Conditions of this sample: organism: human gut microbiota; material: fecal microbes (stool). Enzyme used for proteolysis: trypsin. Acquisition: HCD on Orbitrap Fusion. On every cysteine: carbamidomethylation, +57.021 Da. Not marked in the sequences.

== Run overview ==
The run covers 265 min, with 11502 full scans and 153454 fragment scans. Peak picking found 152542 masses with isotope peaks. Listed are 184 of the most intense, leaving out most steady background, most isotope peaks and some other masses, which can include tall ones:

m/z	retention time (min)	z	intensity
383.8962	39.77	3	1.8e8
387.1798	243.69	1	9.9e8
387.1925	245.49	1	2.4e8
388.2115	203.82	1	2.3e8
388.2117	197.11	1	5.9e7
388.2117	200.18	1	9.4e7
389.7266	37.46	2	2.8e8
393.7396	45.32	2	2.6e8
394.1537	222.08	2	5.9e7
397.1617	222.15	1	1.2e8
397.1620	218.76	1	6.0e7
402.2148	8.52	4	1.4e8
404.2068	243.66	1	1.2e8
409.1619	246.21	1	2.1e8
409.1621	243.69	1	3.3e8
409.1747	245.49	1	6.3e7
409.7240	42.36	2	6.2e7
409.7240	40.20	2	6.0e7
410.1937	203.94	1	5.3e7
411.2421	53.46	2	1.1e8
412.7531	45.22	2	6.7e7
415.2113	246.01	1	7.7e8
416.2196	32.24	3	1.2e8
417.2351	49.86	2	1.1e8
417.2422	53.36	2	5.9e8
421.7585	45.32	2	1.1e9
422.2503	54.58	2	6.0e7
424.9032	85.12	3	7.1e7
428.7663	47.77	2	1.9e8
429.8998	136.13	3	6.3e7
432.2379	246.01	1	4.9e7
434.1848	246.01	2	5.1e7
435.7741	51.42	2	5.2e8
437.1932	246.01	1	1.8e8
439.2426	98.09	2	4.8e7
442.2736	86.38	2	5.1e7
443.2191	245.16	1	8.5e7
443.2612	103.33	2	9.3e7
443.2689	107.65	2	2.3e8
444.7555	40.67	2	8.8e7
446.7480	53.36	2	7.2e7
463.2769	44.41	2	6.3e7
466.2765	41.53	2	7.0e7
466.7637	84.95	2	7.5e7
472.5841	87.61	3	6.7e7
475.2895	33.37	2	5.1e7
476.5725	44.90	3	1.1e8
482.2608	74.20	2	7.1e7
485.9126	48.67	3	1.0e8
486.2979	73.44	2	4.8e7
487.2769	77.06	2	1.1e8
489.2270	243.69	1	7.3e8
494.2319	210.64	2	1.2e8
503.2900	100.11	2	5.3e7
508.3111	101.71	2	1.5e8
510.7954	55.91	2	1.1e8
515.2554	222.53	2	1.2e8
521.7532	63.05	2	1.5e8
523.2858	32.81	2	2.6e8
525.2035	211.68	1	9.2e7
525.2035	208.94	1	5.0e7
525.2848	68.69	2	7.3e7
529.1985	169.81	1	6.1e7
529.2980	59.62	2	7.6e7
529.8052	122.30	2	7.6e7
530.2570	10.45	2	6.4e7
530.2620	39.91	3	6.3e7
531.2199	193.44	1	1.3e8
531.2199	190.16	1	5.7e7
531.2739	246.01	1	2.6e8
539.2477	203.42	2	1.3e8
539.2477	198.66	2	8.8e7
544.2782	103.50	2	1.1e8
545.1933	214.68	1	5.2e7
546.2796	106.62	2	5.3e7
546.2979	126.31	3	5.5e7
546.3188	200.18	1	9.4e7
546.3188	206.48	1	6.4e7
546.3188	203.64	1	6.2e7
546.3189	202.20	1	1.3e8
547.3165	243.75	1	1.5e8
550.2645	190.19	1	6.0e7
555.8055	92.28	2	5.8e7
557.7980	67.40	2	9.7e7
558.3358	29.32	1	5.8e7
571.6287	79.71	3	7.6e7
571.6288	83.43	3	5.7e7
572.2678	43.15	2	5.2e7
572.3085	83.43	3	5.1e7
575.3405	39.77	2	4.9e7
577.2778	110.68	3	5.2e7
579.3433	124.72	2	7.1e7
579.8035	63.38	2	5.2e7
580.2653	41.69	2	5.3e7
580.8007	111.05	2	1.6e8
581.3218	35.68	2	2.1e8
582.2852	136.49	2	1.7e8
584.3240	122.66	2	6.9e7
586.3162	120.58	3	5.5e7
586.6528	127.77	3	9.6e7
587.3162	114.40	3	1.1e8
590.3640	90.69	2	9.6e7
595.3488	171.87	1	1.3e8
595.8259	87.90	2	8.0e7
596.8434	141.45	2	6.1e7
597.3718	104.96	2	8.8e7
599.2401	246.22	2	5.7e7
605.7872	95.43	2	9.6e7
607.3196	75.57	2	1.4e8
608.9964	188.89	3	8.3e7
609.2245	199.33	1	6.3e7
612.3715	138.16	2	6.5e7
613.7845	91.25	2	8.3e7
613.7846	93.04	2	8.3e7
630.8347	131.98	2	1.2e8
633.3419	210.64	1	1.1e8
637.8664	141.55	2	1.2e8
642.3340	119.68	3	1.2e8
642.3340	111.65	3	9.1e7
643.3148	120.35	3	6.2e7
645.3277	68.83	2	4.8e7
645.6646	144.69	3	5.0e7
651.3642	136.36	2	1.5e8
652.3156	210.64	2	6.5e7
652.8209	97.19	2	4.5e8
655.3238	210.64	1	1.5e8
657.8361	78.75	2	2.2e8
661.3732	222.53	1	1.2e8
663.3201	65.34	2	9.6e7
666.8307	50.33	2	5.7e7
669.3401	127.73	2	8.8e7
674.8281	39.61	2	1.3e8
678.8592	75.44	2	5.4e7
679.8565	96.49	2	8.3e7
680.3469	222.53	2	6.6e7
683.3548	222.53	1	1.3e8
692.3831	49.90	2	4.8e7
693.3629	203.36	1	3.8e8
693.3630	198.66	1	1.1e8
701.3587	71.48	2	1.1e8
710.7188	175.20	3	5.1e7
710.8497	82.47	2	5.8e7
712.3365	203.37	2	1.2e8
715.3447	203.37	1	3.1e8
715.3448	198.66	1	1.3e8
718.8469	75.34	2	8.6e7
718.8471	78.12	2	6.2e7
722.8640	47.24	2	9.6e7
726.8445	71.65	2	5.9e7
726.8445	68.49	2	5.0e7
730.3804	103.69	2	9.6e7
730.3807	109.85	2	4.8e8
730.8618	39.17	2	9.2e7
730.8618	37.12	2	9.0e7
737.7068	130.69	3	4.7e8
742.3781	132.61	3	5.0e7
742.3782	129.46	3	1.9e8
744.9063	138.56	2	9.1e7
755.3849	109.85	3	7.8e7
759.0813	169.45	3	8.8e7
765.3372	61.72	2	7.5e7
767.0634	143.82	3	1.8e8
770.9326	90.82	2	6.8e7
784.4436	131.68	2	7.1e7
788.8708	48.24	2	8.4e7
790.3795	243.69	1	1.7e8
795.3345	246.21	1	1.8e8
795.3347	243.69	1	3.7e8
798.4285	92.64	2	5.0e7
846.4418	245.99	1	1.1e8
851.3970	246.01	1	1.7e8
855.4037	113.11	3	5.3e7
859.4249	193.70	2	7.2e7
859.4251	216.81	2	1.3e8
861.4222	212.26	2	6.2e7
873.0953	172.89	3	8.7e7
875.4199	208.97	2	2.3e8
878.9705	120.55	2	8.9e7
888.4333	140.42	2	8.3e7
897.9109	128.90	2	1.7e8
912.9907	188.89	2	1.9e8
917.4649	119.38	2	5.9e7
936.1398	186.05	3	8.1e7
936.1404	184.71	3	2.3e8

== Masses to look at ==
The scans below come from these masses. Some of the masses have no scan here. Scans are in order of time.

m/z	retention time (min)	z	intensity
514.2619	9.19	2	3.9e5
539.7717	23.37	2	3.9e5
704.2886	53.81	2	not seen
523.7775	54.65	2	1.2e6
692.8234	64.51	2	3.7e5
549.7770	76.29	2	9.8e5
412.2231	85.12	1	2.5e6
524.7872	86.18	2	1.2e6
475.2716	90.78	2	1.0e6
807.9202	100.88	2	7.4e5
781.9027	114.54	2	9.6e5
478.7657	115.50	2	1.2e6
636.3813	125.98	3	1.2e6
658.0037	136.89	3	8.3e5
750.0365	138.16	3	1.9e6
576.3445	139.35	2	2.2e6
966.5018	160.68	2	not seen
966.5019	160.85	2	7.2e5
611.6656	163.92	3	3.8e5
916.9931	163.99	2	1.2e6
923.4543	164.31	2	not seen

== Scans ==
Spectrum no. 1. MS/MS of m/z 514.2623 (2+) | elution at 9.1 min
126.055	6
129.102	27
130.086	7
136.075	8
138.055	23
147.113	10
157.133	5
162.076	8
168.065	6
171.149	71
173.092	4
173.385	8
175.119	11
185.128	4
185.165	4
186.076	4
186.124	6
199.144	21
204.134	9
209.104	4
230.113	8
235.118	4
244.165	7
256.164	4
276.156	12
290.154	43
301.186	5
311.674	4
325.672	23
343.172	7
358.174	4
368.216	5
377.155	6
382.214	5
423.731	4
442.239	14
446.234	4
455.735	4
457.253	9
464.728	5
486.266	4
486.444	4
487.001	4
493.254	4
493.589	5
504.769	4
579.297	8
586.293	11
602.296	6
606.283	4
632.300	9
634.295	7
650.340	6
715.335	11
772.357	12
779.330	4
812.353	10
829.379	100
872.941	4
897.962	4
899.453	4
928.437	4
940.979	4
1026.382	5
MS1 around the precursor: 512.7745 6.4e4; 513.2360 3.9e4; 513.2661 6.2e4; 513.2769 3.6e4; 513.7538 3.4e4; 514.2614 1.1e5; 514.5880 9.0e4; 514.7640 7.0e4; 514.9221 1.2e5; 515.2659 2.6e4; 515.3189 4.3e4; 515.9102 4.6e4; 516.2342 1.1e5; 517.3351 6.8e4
What each peak is: y2 230.113, y4 457.253, y5 586.293, y6 715.335, y6(2+) 358.174, y7 772.357, y8 829.379, y9 928.437, y9(2+) 464.728, b2 199.144, b3 256.164, y8-17 812.353, a2 171.149
Peptide matches:
#1 VVGGEEARPN [99%]

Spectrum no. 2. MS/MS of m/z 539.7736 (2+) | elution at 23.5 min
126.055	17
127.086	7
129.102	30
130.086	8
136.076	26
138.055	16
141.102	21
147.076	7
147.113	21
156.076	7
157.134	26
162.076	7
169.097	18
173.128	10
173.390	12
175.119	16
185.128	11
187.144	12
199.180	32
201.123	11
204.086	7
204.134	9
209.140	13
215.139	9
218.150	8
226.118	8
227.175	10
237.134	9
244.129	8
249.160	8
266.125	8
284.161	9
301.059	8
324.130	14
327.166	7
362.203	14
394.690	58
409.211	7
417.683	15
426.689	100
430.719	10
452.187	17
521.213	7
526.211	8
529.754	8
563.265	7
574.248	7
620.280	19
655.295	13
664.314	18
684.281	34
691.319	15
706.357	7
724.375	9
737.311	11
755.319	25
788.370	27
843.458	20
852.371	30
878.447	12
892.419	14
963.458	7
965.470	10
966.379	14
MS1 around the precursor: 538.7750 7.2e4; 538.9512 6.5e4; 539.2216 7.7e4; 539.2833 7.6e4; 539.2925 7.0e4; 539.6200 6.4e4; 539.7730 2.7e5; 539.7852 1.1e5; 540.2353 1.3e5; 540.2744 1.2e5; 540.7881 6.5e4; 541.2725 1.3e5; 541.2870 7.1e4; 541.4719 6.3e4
What each peak is: y1 175.119, y4 526.211, y6 684.281, y7 755.319, y8 852.371, y8(2+) 426.689, b2 227.175, y7-18 737.311, y8-18(2+) 417.683, a2 199.180, PAG internal 226.118, PAGT internal 327.166
Peptide matches:
#1 LIPAGTGMM[Dioxidation]R [45%]
#2 LIPAGTGM[Dioxidation]MR [45%]
The doubt is over which residue is modified.

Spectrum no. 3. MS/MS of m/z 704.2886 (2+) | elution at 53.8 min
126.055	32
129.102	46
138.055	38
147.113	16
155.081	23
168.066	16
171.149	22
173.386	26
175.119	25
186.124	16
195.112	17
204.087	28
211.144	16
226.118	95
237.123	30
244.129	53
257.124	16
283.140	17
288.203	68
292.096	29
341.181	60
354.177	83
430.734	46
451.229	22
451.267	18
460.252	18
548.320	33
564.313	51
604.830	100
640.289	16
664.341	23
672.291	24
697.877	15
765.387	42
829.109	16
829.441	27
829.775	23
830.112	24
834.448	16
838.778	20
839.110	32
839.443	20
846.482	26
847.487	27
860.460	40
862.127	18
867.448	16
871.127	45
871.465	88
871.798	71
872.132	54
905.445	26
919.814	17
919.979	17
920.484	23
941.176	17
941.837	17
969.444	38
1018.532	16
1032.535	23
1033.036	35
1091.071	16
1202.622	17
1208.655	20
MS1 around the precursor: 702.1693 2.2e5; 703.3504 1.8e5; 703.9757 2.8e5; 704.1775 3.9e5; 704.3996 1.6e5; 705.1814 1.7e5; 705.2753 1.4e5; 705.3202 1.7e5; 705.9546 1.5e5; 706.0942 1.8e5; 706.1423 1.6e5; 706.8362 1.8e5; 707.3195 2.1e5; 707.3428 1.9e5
What each peak is: y1 175.119, y2 288.203, y4 460.252, y9 969.444, b3 292.096, parent-64(2+) 672.291
Peptide matches:
#1 SGM[Oxidation]M[Oxidation]GMTGYGDLR [75%]

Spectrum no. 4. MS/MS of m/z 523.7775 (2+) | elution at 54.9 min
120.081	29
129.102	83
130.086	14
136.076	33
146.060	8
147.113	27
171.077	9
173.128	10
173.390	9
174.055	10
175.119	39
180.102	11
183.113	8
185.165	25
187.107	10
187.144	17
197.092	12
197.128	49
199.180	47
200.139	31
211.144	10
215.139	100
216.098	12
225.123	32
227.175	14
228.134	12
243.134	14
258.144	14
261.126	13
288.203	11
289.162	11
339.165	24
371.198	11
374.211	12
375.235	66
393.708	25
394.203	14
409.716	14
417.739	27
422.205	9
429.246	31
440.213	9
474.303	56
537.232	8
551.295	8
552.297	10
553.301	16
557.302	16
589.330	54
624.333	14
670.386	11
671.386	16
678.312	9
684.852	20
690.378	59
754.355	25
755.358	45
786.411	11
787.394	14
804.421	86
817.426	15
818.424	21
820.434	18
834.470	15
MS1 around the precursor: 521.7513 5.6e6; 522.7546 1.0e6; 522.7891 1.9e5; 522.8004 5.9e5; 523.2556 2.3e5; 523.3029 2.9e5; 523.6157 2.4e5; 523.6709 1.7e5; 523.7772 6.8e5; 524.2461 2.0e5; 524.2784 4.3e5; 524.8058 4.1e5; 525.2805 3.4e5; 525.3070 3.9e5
What each peak is: y1 175.119, y2 288.203, y3 375.235, y4 474.303, y5 589.330, y6 690.378, y7 804.421, b2 243.134, y7-18 786.411, y7-17 787.394, y7-18(2+) 393.708, y7-17(2+) 394.203, b2-18 225.123, b3-18 339.165, b4-18 440.213, a2 215.139, VS internal 187.107, LN-28 internal 200.139, NT internal 216.098, LN internal 228.134
Peptide matches:
#1 ELNTDVSLR [99%]

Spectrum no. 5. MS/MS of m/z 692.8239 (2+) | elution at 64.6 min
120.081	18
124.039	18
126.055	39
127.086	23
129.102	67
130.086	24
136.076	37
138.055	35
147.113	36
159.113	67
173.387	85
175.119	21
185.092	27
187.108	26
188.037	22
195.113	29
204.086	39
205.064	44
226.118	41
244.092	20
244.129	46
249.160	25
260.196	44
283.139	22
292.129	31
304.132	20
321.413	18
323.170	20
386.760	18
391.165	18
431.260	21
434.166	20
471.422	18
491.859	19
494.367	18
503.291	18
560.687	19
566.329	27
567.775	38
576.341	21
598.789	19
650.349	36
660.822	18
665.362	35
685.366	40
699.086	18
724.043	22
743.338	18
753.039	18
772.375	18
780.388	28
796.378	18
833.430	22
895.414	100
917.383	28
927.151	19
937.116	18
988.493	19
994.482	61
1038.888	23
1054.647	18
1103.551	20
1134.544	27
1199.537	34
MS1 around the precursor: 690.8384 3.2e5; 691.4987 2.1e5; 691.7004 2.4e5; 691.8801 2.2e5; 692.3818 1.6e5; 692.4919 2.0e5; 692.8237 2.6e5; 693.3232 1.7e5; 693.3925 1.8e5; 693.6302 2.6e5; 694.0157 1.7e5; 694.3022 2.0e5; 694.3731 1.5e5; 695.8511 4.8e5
What each peak is: y1 147.113, y4 431.260, y6 665.362, y7 780.388, y8 895.414, y9 994.482, b2 187.108, b3 244.129, b4 391.165, y1-18 129.102, y1-17 130.086, y11-64 1134.544, b3-18 226.118, a2 159.113, parent-64(2+) 660.822, VGM[Oxidation] internal 304.132, imm(Y) 136.076
Peptide matches:
#1 SVGM[Oxidation]VDDAYNAVK [99%]

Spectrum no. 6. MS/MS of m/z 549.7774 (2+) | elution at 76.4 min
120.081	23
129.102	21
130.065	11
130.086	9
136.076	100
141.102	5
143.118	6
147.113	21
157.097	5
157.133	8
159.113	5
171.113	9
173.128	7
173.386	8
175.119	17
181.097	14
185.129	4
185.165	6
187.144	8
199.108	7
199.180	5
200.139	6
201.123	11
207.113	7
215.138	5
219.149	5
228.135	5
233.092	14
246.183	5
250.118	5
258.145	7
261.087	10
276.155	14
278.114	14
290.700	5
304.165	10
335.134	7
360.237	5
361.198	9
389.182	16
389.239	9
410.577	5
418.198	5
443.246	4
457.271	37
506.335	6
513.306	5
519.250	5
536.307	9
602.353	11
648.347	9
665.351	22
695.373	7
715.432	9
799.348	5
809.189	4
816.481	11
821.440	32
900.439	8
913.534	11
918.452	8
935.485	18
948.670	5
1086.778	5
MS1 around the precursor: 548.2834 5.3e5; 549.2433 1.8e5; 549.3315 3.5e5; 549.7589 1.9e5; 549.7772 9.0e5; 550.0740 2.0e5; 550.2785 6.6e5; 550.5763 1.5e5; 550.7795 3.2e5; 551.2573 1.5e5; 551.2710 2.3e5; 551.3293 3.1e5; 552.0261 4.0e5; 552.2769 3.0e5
What each peak is: y1 147.113, y2 276.155, y3 389.239, y4 536.307, y5 665.351, y7 821.440, y8 935.485, b2 278.114, b3 335.134, y1-18 129.102, y1-17 130.086, y2-18 258.145, y8-17 918.452, b2-17 261.087, a2 250.118, GV internal 157.097, imm(F) 120.081, imm(Y) 136.076
Peptide matches:
#1 YNGVEFIEK [99%]

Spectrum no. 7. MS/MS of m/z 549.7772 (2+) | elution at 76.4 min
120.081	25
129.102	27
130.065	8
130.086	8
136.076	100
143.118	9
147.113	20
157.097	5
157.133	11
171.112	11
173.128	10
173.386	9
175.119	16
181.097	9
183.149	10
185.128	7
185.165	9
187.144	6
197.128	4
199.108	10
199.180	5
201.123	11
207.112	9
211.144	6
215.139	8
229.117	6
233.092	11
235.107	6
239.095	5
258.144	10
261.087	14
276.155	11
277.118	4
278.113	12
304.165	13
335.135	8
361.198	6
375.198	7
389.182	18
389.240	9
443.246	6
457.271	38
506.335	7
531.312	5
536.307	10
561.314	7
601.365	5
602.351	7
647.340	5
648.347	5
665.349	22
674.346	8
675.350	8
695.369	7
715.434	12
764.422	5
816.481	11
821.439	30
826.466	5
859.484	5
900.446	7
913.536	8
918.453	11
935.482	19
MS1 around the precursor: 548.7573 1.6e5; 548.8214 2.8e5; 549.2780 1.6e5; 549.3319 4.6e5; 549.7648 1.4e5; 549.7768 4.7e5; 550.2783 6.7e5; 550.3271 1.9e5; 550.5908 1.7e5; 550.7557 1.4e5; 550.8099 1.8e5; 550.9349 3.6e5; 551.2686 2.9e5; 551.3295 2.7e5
Same precursor as scan 6 and at about the same time. Shared peaks include that scan's b3, y1, y2, y3, y4, y5, y7 and y8.
What each peak is: y1 147.113, y2 276.155, y3 389.240, y4 536.307, y5 665.349, y6 764.422, y7 821.439, y8 935.482, b2 278.113, b3 335.135, y1-18 129.102, y1-17 130.086, y2-18 258.144, y5-18 647.340, y8-17 918.453, b2-17 261.087, GV internal 157.097, VE-28 internal 201.123, VE internal 229.117, EF internal 277.118, imm(F) 120.081, imm(Y) 136.076
Peptide matches:
#1 YNGVEFIEK [99%]

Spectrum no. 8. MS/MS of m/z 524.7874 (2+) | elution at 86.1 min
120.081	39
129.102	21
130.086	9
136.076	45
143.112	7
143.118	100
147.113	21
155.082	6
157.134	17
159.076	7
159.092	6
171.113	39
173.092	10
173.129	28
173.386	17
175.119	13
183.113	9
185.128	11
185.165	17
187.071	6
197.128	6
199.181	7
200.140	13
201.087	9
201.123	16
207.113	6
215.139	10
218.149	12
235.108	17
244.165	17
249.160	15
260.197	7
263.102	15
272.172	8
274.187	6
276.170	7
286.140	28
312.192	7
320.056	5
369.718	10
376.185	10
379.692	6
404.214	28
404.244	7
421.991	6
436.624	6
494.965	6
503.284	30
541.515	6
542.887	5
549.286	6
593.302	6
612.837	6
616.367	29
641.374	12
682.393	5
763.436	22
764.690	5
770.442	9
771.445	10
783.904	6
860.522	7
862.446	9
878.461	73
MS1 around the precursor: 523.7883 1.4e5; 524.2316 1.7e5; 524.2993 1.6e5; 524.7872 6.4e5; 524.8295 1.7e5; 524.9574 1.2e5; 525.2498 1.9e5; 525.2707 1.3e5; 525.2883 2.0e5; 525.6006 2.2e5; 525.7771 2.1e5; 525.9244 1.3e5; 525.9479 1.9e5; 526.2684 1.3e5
What each peak is: y1 147.113, y2 218.149, y4 404.214, y5 503.284, y6 616.367, y7 763.436, y8 878.461, b2 171.113, b3 286.140, y1-18 129.102, y1-17 130.086, y2-18 200.140, y2-17 201.123, a2 143.118, GE-28 internal 159.076, EA-28 internal 173.092, GE internal 187.071, EA internal 201.087, DF-28 internal 235.108, DF internal 263.102, DFL internal 376.185, imm(F) 120.081
Peptide matches:
#1 AVDFLVGEAK [99%]

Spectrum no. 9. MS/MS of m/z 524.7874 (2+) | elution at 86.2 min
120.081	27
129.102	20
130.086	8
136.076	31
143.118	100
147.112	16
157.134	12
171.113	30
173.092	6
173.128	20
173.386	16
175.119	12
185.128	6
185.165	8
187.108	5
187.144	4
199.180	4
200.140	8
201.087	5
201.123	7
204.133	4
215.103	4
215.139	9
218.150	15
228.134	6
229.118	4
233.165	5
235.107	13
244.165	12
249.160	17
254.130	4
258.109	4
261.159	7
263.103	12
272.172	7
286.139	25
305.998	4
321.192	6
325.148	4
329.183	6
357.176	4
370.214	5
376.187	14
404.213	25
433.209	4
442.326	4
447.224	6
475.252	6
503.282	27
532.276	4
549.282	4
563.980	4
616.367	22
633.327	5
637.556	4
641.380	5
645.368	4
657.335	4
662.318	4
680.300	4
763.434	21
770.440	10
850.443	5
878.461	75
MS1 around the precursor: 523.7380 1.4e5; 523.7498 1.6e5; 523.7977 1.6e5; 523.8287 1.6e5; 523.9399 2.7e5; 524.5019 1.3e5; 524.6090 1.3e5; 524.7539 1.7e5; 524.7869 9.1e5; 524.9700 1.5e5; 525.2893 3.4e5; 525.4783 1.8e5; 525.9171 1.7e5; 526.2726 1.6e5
Same precursor as scan 8 and at about the same time. The peaks in common include scan 8's b3, y1, y2, y4, y5, y6, y7 and y8.
What each peak is: y1 147.112, y2 218.150, y4 404.213, y5 503.282, y6 616.367, y7 763.434, y8 878.461, b2 171.113, b3 286.139, b4 433.209, y1-18 129.102, y1-17 130.086, y2-18 200.140, y2-17 201.123, y3-18 329.183, a2 143.118, EA-28 internal 173.092, VD-28 internal 187.108, EA internal 201.087, VD internal 215.103, FL-28 internal 233.165, DF-28 internal 235.107, GEA internal 258.109, FL internal 261.159, DF internal 263.103, VGEA internal 357.176, DFL internal 376.187, VDFL internal 475.252, imm(F) 120.081
Peptide matches:
#1 AVDFLVGEAK [99%]

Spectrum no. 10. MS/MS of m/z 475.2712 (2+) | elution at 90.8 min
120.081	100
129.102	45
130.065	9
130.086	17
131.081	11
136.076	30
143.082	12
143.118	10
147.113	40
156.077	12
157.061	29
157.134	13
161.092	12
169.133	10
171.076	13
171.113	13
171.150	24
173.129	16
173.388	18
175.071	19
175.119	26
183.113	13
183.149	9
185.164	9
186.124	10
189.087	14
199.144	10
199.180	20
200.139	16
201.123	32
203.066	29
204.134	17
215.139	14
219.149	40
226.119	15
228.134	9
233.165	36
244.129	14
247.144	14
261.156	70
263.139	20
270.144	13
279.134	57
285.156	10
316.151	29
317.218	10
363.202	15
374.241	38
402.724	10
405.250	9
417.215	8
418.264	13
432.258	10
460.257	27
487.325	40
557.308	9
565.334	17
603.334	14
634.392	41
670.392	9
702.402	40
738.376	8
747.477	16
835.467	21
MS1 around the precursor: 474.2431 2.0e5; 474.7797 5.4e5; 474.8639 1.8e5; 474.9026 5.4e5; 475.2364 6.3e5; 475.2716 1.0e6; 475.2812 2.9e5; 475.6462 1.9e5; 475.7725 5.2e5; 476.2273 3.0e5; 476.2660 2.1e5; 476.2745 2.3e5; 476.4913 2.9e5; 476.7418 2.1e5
What each peak is: y1 147.113, y2 261.156, y3 374.241, y4 487.325, y5 634.392, y6 747.477, b2 203.066, b3 316.151, y1-18 129.102, y1-17 130.086, y2-17 244.129, a2 175.071, imm(F) 120.081
Peptide matches:
#1 SDLFLINK [45%]
#2 SDLFILNK [45%]
These differ only by I and L, which have the same mass.

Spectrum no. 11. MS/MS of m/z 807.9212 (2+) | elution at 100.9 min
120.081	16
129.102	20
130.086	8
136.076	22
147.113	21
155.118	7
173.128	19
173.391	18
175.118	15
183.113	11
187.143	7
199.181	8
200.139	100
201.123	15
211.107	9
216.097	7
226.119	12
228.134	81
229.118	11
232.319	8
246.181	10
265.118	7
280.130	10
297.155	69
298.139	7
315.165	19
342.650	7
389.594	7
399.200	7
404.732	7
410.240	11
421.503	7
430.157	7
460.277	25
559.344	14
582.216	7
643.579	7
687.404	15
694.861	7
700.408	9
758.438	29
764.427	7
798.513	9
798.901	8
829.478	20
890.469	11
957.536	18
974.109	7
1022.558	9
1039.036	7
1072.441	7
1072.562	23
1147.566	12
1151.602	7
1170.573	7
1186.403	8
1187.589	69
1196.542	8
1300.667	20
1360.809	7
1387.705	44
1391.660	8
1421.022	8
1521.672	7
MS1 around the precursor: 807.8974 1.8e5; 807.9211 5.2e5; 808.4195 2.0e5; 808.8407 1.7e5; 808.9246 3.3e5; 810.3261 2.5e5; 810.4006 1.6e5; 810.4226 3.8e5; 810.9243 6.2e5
What each peak is: y1 147.113, y2 246.181, y4 460.277, y5 559.344, y6 687.404, y7 758.438, y8 829.478, y9 957.536, y10 1072.562, y11 1187.589, y12 1300.667, y13 1387.705, b2 228.134, b3 315.165, y1-18 129.102, y1-17 130.086, y11-17 1170.573, b2-17 211.107, b3-18 297.155, b3-17 298.139, b4-18 410.240, a2 200.139, LS-28 internal 173.128, LS-18 internal 183.113, LS internal 201.123, ID internal 229.118, QAAQ internal 399.200, DDQA internal 430.157
Peptide matches:
#1 NLSIDDQAAQVDVVK [99%]

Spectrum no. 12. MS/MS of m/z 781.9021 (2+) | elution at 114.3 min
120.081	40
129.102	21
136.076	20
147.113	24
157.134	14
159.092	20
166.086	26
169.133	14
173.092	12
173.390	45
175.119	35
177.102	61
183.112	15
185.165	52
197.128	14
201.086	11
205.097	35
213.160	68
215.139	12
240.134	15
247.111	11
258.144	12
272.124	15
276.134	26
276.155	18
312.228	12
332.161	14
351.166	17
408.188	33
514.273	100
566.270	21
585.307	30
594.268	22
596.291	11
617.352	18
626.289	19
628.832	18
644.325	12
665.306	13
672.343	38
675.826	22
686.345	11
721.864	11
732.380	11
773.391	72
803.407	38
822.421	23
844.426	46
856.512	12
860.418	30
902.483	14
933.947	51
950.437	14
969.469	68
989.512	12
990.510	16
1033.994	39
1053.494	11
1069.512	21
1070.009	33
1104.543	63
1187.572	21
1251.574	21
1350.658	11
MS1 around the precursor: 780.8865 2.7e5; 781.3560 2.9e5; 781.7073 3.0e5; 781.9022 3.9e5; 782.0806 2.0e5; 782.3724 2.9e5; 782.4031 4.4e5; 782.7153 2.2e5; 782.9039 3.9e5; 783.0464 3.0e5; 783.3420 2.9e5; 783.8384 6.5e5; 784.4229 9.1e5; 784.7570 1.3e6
What each peak is: y1 147.113, y2 276.155, y5 617.352, y6 732.380, y7 803.407, y8 902.483, y9 989.512, y10 1104.543, y11 1251.574, y11(2+) 626.289, y12 1350.658, y12(2+) 675.826, b2 213.160, b3 312.228, y1-18 129.102, y2-18 258.144, y11-64 1187.572, a2 185.165, parent-17(2+) 773.391
Peptide matches:
#1 VLVM[Oxidation]DSVADELVEK [99%]

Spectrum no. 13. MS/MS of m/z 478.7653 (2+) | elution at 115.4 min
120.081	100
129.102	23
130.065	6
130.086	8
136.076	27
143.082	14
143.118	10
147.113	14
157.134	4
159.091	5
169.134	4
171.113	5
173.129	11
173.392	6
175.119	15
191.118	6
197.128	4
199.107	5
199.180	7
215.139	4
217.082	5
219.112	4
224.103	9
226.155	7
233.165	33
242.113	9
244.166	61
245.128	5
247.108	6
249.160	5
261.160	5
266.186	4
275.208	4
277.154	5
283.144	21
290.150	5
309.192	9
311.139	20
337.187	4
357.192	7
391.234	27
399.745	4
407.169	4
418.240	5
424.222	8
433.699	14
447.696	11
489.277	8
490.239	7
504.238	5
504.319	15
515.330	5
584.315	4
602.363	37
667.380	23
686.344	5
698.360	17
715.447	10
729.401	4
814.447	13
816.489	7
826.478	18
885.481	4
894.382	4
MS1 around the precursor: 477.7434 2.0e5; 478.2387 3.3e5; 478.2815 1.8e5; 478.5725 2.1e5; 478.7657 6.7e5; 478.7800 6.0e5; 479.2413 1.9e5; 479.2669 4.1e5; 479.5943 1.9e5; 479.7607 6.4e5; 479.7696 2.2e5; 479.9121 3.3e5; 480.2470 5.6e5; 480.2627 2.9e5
What each peak is: y1 147.113, y2 244.166, y3 391.234, y4 504.319, y5 667.380, y6 814.447, y7 885.481, b2 143.082, b3 290.150, y1-18 129.102, y1-17 130.086, y2-18 226.155, AF-28 internal 191.118, AF internal 219.112, IF-28 internal 233.165, FP internal 245.128, YI-28 internal 249.160, IF internal 261.160, YI internal 277.154, FY-28 internal 283.144, FY internal 311.139, FYI internal 424.222, imm(F) 120.081, imm(Y) 136.076
Peptide matches:
#1 AAFYIFPK [99%]

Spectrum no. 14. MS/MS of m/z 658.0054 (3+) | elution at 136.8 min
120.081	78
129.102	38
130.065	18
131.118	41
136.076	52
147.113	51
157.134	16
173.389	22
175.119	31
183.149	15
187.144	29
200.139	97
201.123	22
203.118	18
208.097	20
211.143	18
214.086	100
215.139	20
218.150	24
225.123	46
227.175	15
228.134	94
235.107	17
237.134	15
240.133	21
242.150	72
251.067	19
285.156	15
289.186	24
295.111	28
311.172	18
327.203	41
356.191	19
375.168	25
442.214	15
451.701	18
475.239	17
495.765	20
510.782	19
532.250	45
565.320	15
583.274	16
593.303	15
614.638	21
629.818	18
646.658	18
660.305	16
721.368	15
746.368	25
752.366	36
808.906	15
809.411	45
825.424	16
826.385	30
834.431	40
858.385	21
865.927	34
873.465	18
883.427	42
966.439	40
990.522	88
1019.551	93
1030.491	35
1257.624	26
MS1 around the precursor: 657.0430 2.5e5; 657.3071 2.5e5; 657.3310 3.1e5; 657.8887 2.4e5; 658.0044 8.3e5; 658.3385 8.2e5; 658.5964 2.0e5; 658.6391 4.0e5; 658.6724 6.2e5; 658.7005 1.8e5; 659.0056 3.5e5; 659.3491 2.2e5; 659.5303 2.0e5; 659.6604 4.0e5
What each peak is: y1 147.113, y2 218.150, y3 289.186, y7 746.368, y8 883.427, y8(2+) 442.214, y9 1030.491, y11 1257.624, y13(2+) 752.366, y14(2+) 808.906, y15(2+) 865.927, b2 242.150, b3 356.191, y1-18 129.102, y2-18 200.139, y2-17 201.123, b2-17 225.123, VNI internal 327.203, NIM[Oxidation] internal 375.168, imm(F) 120.081
Peptide matches:
#1 LQNIM[Oxidation]VNIFHNLDDAAK [99%]

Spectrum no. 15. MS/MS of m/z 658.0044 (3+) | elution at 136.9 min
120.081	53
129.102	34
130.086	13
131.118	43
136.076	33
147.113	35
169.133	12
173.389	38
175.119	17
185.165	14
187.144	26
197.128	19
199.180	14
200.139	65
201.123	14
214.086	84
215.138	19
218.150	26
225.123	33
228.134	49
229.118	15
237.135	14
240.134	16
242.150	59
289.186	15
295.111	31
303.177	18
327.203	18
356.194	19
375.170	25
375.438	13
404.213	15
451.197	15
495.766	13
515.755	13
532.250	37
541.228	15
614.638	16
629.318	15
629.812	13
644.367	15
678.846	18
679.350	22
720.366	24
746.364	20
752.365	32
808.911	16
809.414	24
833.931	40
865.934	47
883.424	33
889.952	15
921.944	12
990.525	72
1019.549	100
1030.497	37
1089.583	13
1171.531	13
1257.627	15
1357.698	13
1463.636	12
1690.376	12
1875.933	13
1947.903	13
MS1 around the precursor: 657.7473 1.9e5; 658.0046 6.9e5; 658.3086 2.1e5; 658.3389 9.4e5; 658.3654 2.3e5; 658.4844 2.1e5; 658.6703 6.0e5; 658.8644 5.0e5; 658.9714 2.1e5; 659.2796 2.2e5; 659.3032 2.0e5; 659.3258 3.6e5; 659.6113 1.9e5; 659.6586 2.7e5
The same precursor as scan 14 and at about the same time. The peaks in common include scan 14's y3, y7, y8, y9, y11, y13(2+), y14(2+) and y15(2+).
What each peak is: y1 147.113, y2 218.150, y3 289.186, y4 404.213, y7 746.364, y8 883.424, y9 1030.497, y9(2+) 515.755, y11 1257.627, y11(2+) 629.318, y12(2+) 678.846, y13(2+) 752.365, y14(2+) 808.911, y15(2+) 865.934, b2 242.150, b3 356.194, b9 1089.583, y1-18 129.102, y1-17 130.086, y2-18 200.139, y2-17 201.123, y13-64(2+) 720.366, y15-64(2+) 833.931, b2-17 225.123, VNI internal 327.203, NIM[Oxidation] internal 375.170, imm(F) 120.081, y12(2+) M+1 679.350, y14(2+) M+1 809.414
Peptide matches:
#1 LQNIM[Oxidation]VNIFHNLDDAAK [99%]

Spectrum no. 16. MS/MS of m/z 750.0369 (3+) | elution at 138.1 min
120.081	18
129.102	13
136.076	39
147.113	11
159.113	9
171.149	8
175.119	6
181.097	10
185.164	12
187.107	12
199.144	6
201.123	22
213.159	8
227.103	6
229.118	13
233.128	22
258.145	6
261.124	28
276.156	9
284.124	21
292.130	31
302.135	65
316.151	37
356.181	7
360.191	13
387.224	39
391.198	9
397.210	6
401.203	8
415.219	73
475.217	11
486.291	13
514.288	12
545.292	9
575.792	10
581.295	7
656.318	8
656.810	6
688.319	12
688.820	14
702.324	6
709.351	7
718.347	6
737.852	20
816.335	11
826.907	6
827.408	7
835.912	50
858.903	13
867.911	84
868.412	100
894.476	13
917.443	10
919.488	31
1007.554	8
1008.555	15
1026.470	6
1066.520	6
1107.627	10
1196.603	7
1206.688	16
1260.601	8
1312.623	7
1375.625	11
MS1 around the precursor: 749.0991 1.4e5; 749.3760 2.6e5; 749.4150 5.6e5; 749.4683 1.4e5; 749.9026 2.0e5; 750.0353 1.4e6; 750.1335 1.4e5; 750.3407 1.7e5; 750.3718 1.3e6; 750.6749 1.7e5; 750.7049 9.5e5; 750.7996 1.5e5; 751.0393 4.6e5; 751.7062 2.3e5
What each peak is: y1 147.113, y2 276.156, y5 581.295, y7 709.351, y9 919.488, y10 1066.520, y12 1260.601, y13 1375.625, y13(2+) 688.319, y14(2+) 737.852, y16(2+) 867.911, y17(2+) 917.443, b2 187.107, b3 302.135, b4 415.219, b5 514.288, y1-18 129.102, y2-18 258.145, y12-64 1196.603, y13-64(2+) 656.318, y16-64(2+) 835.912, y16-18(2+) 858.903, b3-18 284.124, b4-18 397.210, a2 159.113, a4 387.224, a5 486.291, LV-28 internal 185.164, DL-28 internal 201.123, LV internal 213.159, DL internal 229.118, PY-28 internal 233.128, PY internal 261.124, SDL internal 316.151, VPY internal 360.191, PYVD internal 475.217, imm(F) 120.081, imm(Y) 136.076, y13(2+) M+1 688.820, y16(2+) M+1 868.412
Peptide matches:
#1 VSDLVPYVDGHM[Oxidation]PLGASAFEK [99%]

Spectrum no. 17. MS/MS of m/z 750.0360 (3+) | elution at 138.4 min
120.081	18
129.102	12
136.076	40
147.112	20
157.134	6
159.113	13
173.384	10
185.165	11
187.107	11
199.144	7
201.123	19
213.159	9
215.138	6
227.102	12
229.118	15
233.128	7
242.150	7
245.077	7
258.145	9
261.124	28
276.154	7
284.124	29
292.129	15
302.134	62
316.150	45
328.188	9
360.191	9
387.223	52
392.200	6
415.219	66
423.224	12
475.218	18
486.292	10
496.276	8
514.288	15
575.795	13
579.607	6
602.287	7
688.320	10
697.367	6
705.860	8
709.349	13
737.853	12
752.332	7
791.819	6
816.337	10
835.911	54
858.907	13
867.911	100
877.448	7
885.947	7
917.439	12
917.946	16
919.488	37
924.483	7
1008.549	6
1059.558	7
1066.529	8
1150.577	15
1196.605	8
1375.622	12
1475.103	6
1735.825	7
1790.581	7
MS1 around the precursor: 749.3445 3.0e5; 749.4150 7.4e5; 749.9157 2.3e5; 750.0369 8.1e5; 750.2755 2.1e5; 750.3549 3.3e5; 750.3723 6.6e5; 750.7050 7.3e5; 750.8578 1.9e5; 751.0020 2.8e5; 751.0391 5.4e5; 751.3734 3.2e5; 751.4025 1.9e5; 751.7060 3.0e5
The same precursor as scan 16 and at about the same time. Shared peaks include scan 16's y7, y9, y10, y13, y13(2+), y14(2+), y16(2+) and y17(2+).
What each peak is: y1 147.112, y2 276.154, y3 423.224, y7 709.349, y9 919.488, y10 1066.529, y11(2+) 602.287, y13 1375.622, y13(2+) 688.320, y14(2+) 737.853, y16(2+) 867.911, y17(2+) 917.439, b2 187.107, b3 302.134, b4 415.219, b5 514.288, y1-18 129.102, y2-18 258.145, y12-64 1196.605, y16-64(2+) 835.911, y16-18(2+) 858.907, b3-18 284.124, b5-18 496.276, a2 159.113, a4 387.223, a5 486.292, LV-28 internal 185.165, DL-28 internal 201.123, LV internal 213.159, DL internal 229.118, PY-28 internal 233.128, LGA internal 242.150, PY internal 261.124, SDL internal 316.150, DLV internal 328.188, VPY internal 360.191, PYVD internal 475.218, imm(F) 120.081, imm(Y) 136.076, y17(2+) M+1 917.946
Peptide matches:
#1 VSDLVPYVDGHM[Oxidation]PLGASAFEK [99%]

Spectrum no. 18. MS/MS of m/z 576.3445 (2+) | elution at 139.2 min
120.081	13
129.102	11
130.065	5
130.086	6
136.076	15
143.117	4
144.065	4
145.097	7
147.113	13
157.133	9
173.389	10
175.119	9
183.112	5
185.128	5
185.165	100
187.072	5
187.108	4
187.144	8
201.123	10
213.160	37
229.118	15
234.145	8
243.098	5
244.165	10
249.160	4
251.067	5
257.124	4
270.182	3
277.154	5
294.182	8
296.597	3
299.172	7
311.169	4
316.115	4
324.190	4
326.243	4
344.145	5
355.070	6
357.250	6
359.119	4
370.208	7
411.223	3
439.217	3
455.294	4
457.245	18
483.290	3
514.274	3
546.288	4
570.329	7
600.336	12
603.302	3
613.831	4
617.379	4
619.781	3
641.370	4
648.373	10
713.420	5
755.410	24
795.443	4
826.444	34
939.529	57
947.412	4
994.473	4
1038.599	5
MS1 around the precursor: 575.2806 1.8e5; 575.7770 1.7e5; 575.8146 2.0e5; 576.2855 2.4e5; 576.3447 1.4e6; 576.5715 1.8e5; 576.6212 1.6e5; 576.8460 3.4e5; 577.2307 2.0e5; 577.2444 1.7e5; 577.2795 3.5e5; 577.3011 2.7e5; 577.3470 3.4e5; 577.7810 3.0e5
What each peak is: y1 147.113, y2 294.182, y3 457.245, y4 570.329, y5 641.370, y6 755.410, y7 826.444, y8 939.529, b2 213.160, b3 326.243, y1-18 129.102, y1-17 130.086, y2-17 277.154, a2 185.165, LA-28 internal 157.133, LA internal 185.128, ANA internal 257.124, LAN internal 299.172, LANA internal 370.208, imm(F) 120.081, imm(Y) 136.076
Peptide matches:
#1 VLLANALYFK [99%]

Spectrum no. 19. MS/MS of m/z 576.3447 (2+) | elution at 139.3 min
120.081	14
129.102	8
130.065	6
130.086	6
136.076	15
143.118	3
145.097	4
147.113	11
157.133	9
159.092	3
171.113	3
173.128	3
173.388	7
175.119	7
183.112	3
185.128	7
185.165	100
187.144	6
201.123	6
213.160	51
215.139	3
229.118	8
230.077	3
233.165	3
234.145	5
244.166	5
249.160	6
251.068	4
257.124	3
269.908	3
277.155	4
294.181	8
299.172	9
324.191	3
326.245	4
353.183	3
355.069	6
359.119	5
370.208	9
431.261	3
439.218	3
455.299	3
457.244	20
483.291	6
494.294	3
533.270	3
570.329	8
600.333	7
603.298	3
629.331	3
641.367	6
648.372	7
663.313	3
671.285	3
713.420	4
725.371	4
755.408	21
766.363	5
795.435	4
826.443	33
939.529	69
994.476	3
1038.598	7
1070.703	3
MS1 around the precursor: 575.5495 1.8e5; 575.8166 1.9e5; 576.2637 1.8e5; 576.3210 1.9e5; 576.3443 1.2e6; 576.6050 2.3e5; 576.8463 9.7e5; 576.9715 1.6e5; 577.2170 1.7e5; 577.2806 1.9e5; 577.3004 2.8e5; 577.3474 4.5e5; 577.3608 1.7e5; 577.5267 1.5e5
Same precursor as scan 18 and at about the same time. Recurring here: that scan's y1, y2, y3, y4, y5, y6, y7 and y8.
What each peak is: y1 147.113, y2 294.181, y3 457.244, y4 570.329, y5 641.367, y6 755.408, y7 826.443, y8 939.529, b2 213.160, b3 326.245, y1-18 129.102, y1-17 130.086, y2-17 277.155, b5-17 494.294, a2 185.165, LA-28 internal 157.133, LA internal 185.128, ANA internal 257.124, LAN internal 299.172, LANA internal 370.208, imm(F) 120.081, imm(Y) 136.076
Peptide matches:
#1 VLLANALYFK [99%]

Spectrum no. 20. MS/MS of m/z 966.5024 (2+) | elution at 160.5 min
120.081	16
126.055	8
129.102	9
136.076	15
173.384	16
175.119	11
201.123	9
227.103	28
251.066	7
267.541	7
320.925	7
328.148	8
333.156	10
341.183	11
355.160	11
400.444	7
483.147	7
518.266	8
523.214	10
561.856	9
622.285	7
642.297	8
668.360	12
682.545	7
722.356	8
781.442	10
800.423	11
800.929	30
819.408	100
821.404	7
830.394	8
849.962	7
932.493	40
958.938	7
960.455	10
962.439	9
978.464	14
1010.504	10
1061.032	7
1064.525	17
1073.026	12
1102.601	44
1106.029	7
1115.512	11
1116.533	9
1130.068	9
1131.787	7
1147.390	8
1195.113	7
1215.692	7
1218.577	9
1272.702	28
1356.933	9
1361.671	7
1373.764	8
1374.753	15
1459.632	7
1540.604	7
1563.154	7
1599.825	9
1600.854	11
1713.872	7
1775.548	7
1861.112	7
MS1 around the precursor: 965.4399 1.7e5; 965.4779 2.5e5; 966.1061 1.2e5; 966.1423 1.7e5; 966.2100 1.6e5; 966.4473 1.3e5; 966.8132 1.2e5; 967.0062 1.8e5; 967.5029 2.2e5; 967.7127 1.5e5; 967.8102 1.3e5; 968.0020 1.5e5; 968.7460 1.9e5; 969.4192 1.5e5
What each peak is: y1 175.119, y5 518.266, y7 722.356, y8 819.408, y9 932.493, y11 1102.601, y12 1215.692, y13 1272.702, y14 1373.764, y16 1599.825, y16(2+) 800.423, b3 333.156, b8 830.394, b6-18 642.297, PET internal 328.148, QPE internal 355.160, imm(F) 120.081
Peptide matches:
#1 FGQPETGLGILPGFGGTQR [99%]

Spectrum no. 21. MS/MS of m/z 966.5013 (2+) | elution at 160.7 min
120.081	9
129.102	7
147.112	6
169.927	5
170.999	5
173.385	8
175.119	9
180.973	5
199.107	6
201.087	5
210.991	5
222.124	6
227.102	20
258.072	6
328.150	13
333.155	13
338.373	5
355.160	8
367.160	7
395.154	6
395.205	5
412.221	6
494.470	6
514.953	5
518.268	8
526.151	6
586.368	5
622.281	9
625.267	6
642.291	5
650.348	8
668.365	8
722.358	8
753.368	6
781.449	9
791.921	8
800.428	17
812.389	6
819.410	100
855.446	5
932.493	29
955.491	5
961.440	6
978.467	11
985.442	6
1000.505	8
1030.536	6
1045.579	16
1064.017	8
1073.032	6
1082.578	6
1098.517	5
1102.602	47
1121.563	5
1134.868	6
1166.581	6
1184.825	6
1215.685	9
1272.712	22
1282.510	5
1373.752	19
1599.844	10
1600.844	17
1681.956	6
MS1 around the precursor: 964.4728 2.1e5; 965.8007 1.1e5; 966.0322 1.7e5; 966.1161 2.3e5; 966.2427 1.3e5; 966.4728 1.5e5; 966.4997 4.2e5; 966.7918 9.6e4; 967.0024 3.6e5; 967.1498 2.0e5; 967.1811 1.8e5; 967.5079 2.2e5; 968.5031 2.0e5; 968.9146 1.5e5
Same precursor as scan 20 and at about the same time. The peaks in common include scan 20's y8, y9, y11, y12, y13, y14, y16 and y16(2+).
What each peak is: y1 175.119, y5 518.268, y7 722.358, y8 819.410, y9 932.493, y10 1045.579, y11 1102.602, y12 1215.685, y13 1272.712, y14 1373.752, y16 1599.844, y16(2+) 800.428, b3 333.155, b10 1000.505, y16-17(2+) 791.921, y17-18(2+) 855.446, b6-18 642.291, b8-18 812.389, PE-28 internal 199.107, PE internal 227.102, PET internal 328.150, QPE internal 355.160, imm(F) 120.081, y16 M+1 1600.844
Peptide matches:
#1 FGQPETGLGILPGFGGTQR [99%]

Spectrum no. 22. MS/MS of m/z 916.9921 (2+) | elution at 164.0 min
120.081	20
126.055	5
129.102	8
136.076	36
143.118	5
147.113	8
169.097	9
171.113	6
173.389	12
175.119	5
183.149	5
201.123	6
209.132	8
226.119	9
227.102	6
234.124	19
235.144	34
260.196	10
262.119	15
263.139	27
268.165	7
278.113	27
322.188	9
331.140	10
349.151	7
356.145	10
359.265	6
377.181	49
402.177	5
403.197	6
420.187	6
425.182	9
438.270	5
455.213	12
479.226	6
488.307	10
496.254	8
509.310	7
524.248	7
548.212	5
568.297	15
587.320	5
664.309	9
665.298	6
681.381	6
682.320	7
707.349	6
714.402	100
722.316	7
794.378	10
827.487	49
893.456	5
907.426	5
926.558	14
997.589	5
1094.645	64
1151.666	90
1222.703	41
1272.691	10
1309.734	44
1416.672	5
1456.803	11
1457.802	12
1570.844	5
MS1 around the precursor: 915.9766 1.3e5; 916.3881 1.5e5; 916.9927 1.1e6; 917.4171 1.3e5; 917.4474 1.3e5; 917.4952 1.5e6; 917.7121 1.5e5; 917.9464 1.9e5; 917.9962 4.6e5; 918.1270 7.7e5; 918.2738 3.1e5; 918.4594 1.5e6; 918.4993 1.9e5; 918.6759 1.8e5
What each peak is: y1 147.113, y2 260.196, y3 359.265, y4 488.307, y6 714.402, y7 827.487, y8 926.558, y9 997.589, y10 1094.645, y11 1151.666, y12 1222.703, y13 1309.734, y14 1456.803, y15 1570.844, b2 263.139, b3 377.181, b4 524.248, b6 682.320, b9 907.426, y1-18 129.102, b6-18 664.309, b6-17 665.298, b7-17 722.316, a2 235.144, a4 496.254, AV-28 internal 143.118, PA internal 169.097, AV internal 171.113, AGP internal 226.119, PE internal 227.102, NF-28 internal 234.124, NF internal 262.119, PAV internal 268.165, YN internal 278.113, NFS-18 internal 331.140, NFS internal 349.151, PEE internal 356.145, NFSA internal 420.187, YNF internal 425.182, PEEV internal 455.213, PEEVL internal 568.297, imm(F) 120.081, imm(Y) 136.076, y14 M+1 1457.802
Peptide matches:
#1 VYNFSAGPAVLPEEVLK [99%]

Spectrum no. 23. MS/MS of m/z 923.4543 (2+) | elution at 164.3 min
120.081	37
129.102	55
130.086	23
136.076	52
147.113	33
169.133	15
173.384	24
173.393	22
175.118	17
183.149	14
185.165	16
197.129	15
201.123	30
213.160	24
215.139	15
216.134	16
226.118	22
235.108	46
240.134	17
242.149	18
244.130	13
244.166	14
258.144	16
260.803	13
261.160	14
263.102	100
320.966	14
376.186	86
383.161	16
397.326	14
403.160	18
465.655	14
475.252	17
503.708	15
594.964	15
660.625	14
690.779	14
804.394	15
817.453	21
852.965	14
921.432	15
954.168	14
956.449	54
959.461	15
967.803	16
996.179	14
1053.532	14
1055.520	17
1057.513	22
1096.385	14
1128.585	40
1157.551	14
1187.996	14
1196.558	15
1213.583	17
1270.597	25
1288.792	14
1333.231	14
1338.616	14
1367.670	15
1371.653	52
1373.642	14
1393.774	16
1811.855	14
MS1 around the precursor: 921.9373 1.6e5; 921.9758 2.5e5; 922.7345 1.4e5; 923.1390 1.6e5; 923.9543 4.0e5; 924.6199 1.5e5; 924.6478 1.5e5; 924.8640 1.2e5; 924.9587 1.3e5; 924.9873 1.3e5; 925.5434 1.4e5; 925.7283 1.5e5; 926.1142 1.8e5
What each peak is: y1 147.113, y8 956.449, y9 1055.520, y11 1213.583, y12 1270.597, y13 1371.653, b2 263.102, b3 376.186, b4 475.252, y1-18 129.102, y1-17 130.086, y11-17 1196.558, a2 235.108, VTG-18 internal 240.134, VTG internal 258.144, imm(F) 120.081
Peptide matches:
#1 DFLVTGGTVGNENTFFK [99%]

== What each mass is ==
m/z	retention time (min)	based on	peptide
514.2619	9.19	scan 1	VVGGEEARPN
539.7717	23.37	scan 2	LIPAGTGMM[Dioxidation]R (site uncertain)
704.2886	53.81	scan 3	SGM[Oxidation]M[Oxidation]GMTGYGDLR (uncertain)
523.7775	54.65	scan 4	ELNTDVSLR
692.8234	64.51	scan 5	SVGM[Oxidation]VDDAYNAVK
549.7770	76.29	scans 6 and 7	YNGVEFIEK
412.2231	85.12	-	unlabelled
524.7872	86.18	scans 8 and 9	AVDFLVGEAK
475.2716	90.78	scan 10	SDLFLINK (I or L uncertain)
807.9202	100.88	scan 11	NLSIDDQAAQVDVVK
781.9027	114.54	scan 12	VLVM[Oxidation]DSVADELVEK
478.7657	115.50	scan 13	AAFYIFPK
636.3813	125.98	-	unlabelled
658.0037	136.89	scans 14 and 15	LQNIM[Oxidation]VNIFHNLDDAAK
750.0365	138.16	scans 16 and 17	VSDLVPYVDGHM[Oxidation]PLGASAFEK
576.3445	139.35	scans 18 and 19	VLLANALYFK
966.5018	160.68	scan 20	FGQPETGLGILPGFGGTQR
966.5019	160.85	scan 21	FGQPETGLGILPGFGGTQR
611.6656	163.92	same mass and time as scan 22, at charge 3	VYNFSAGPAVLPEEVLK
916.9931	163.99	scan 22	VYNFSAGPAVLPEEVLK
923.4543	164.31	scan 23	DFLVTGGTVGNENTFFK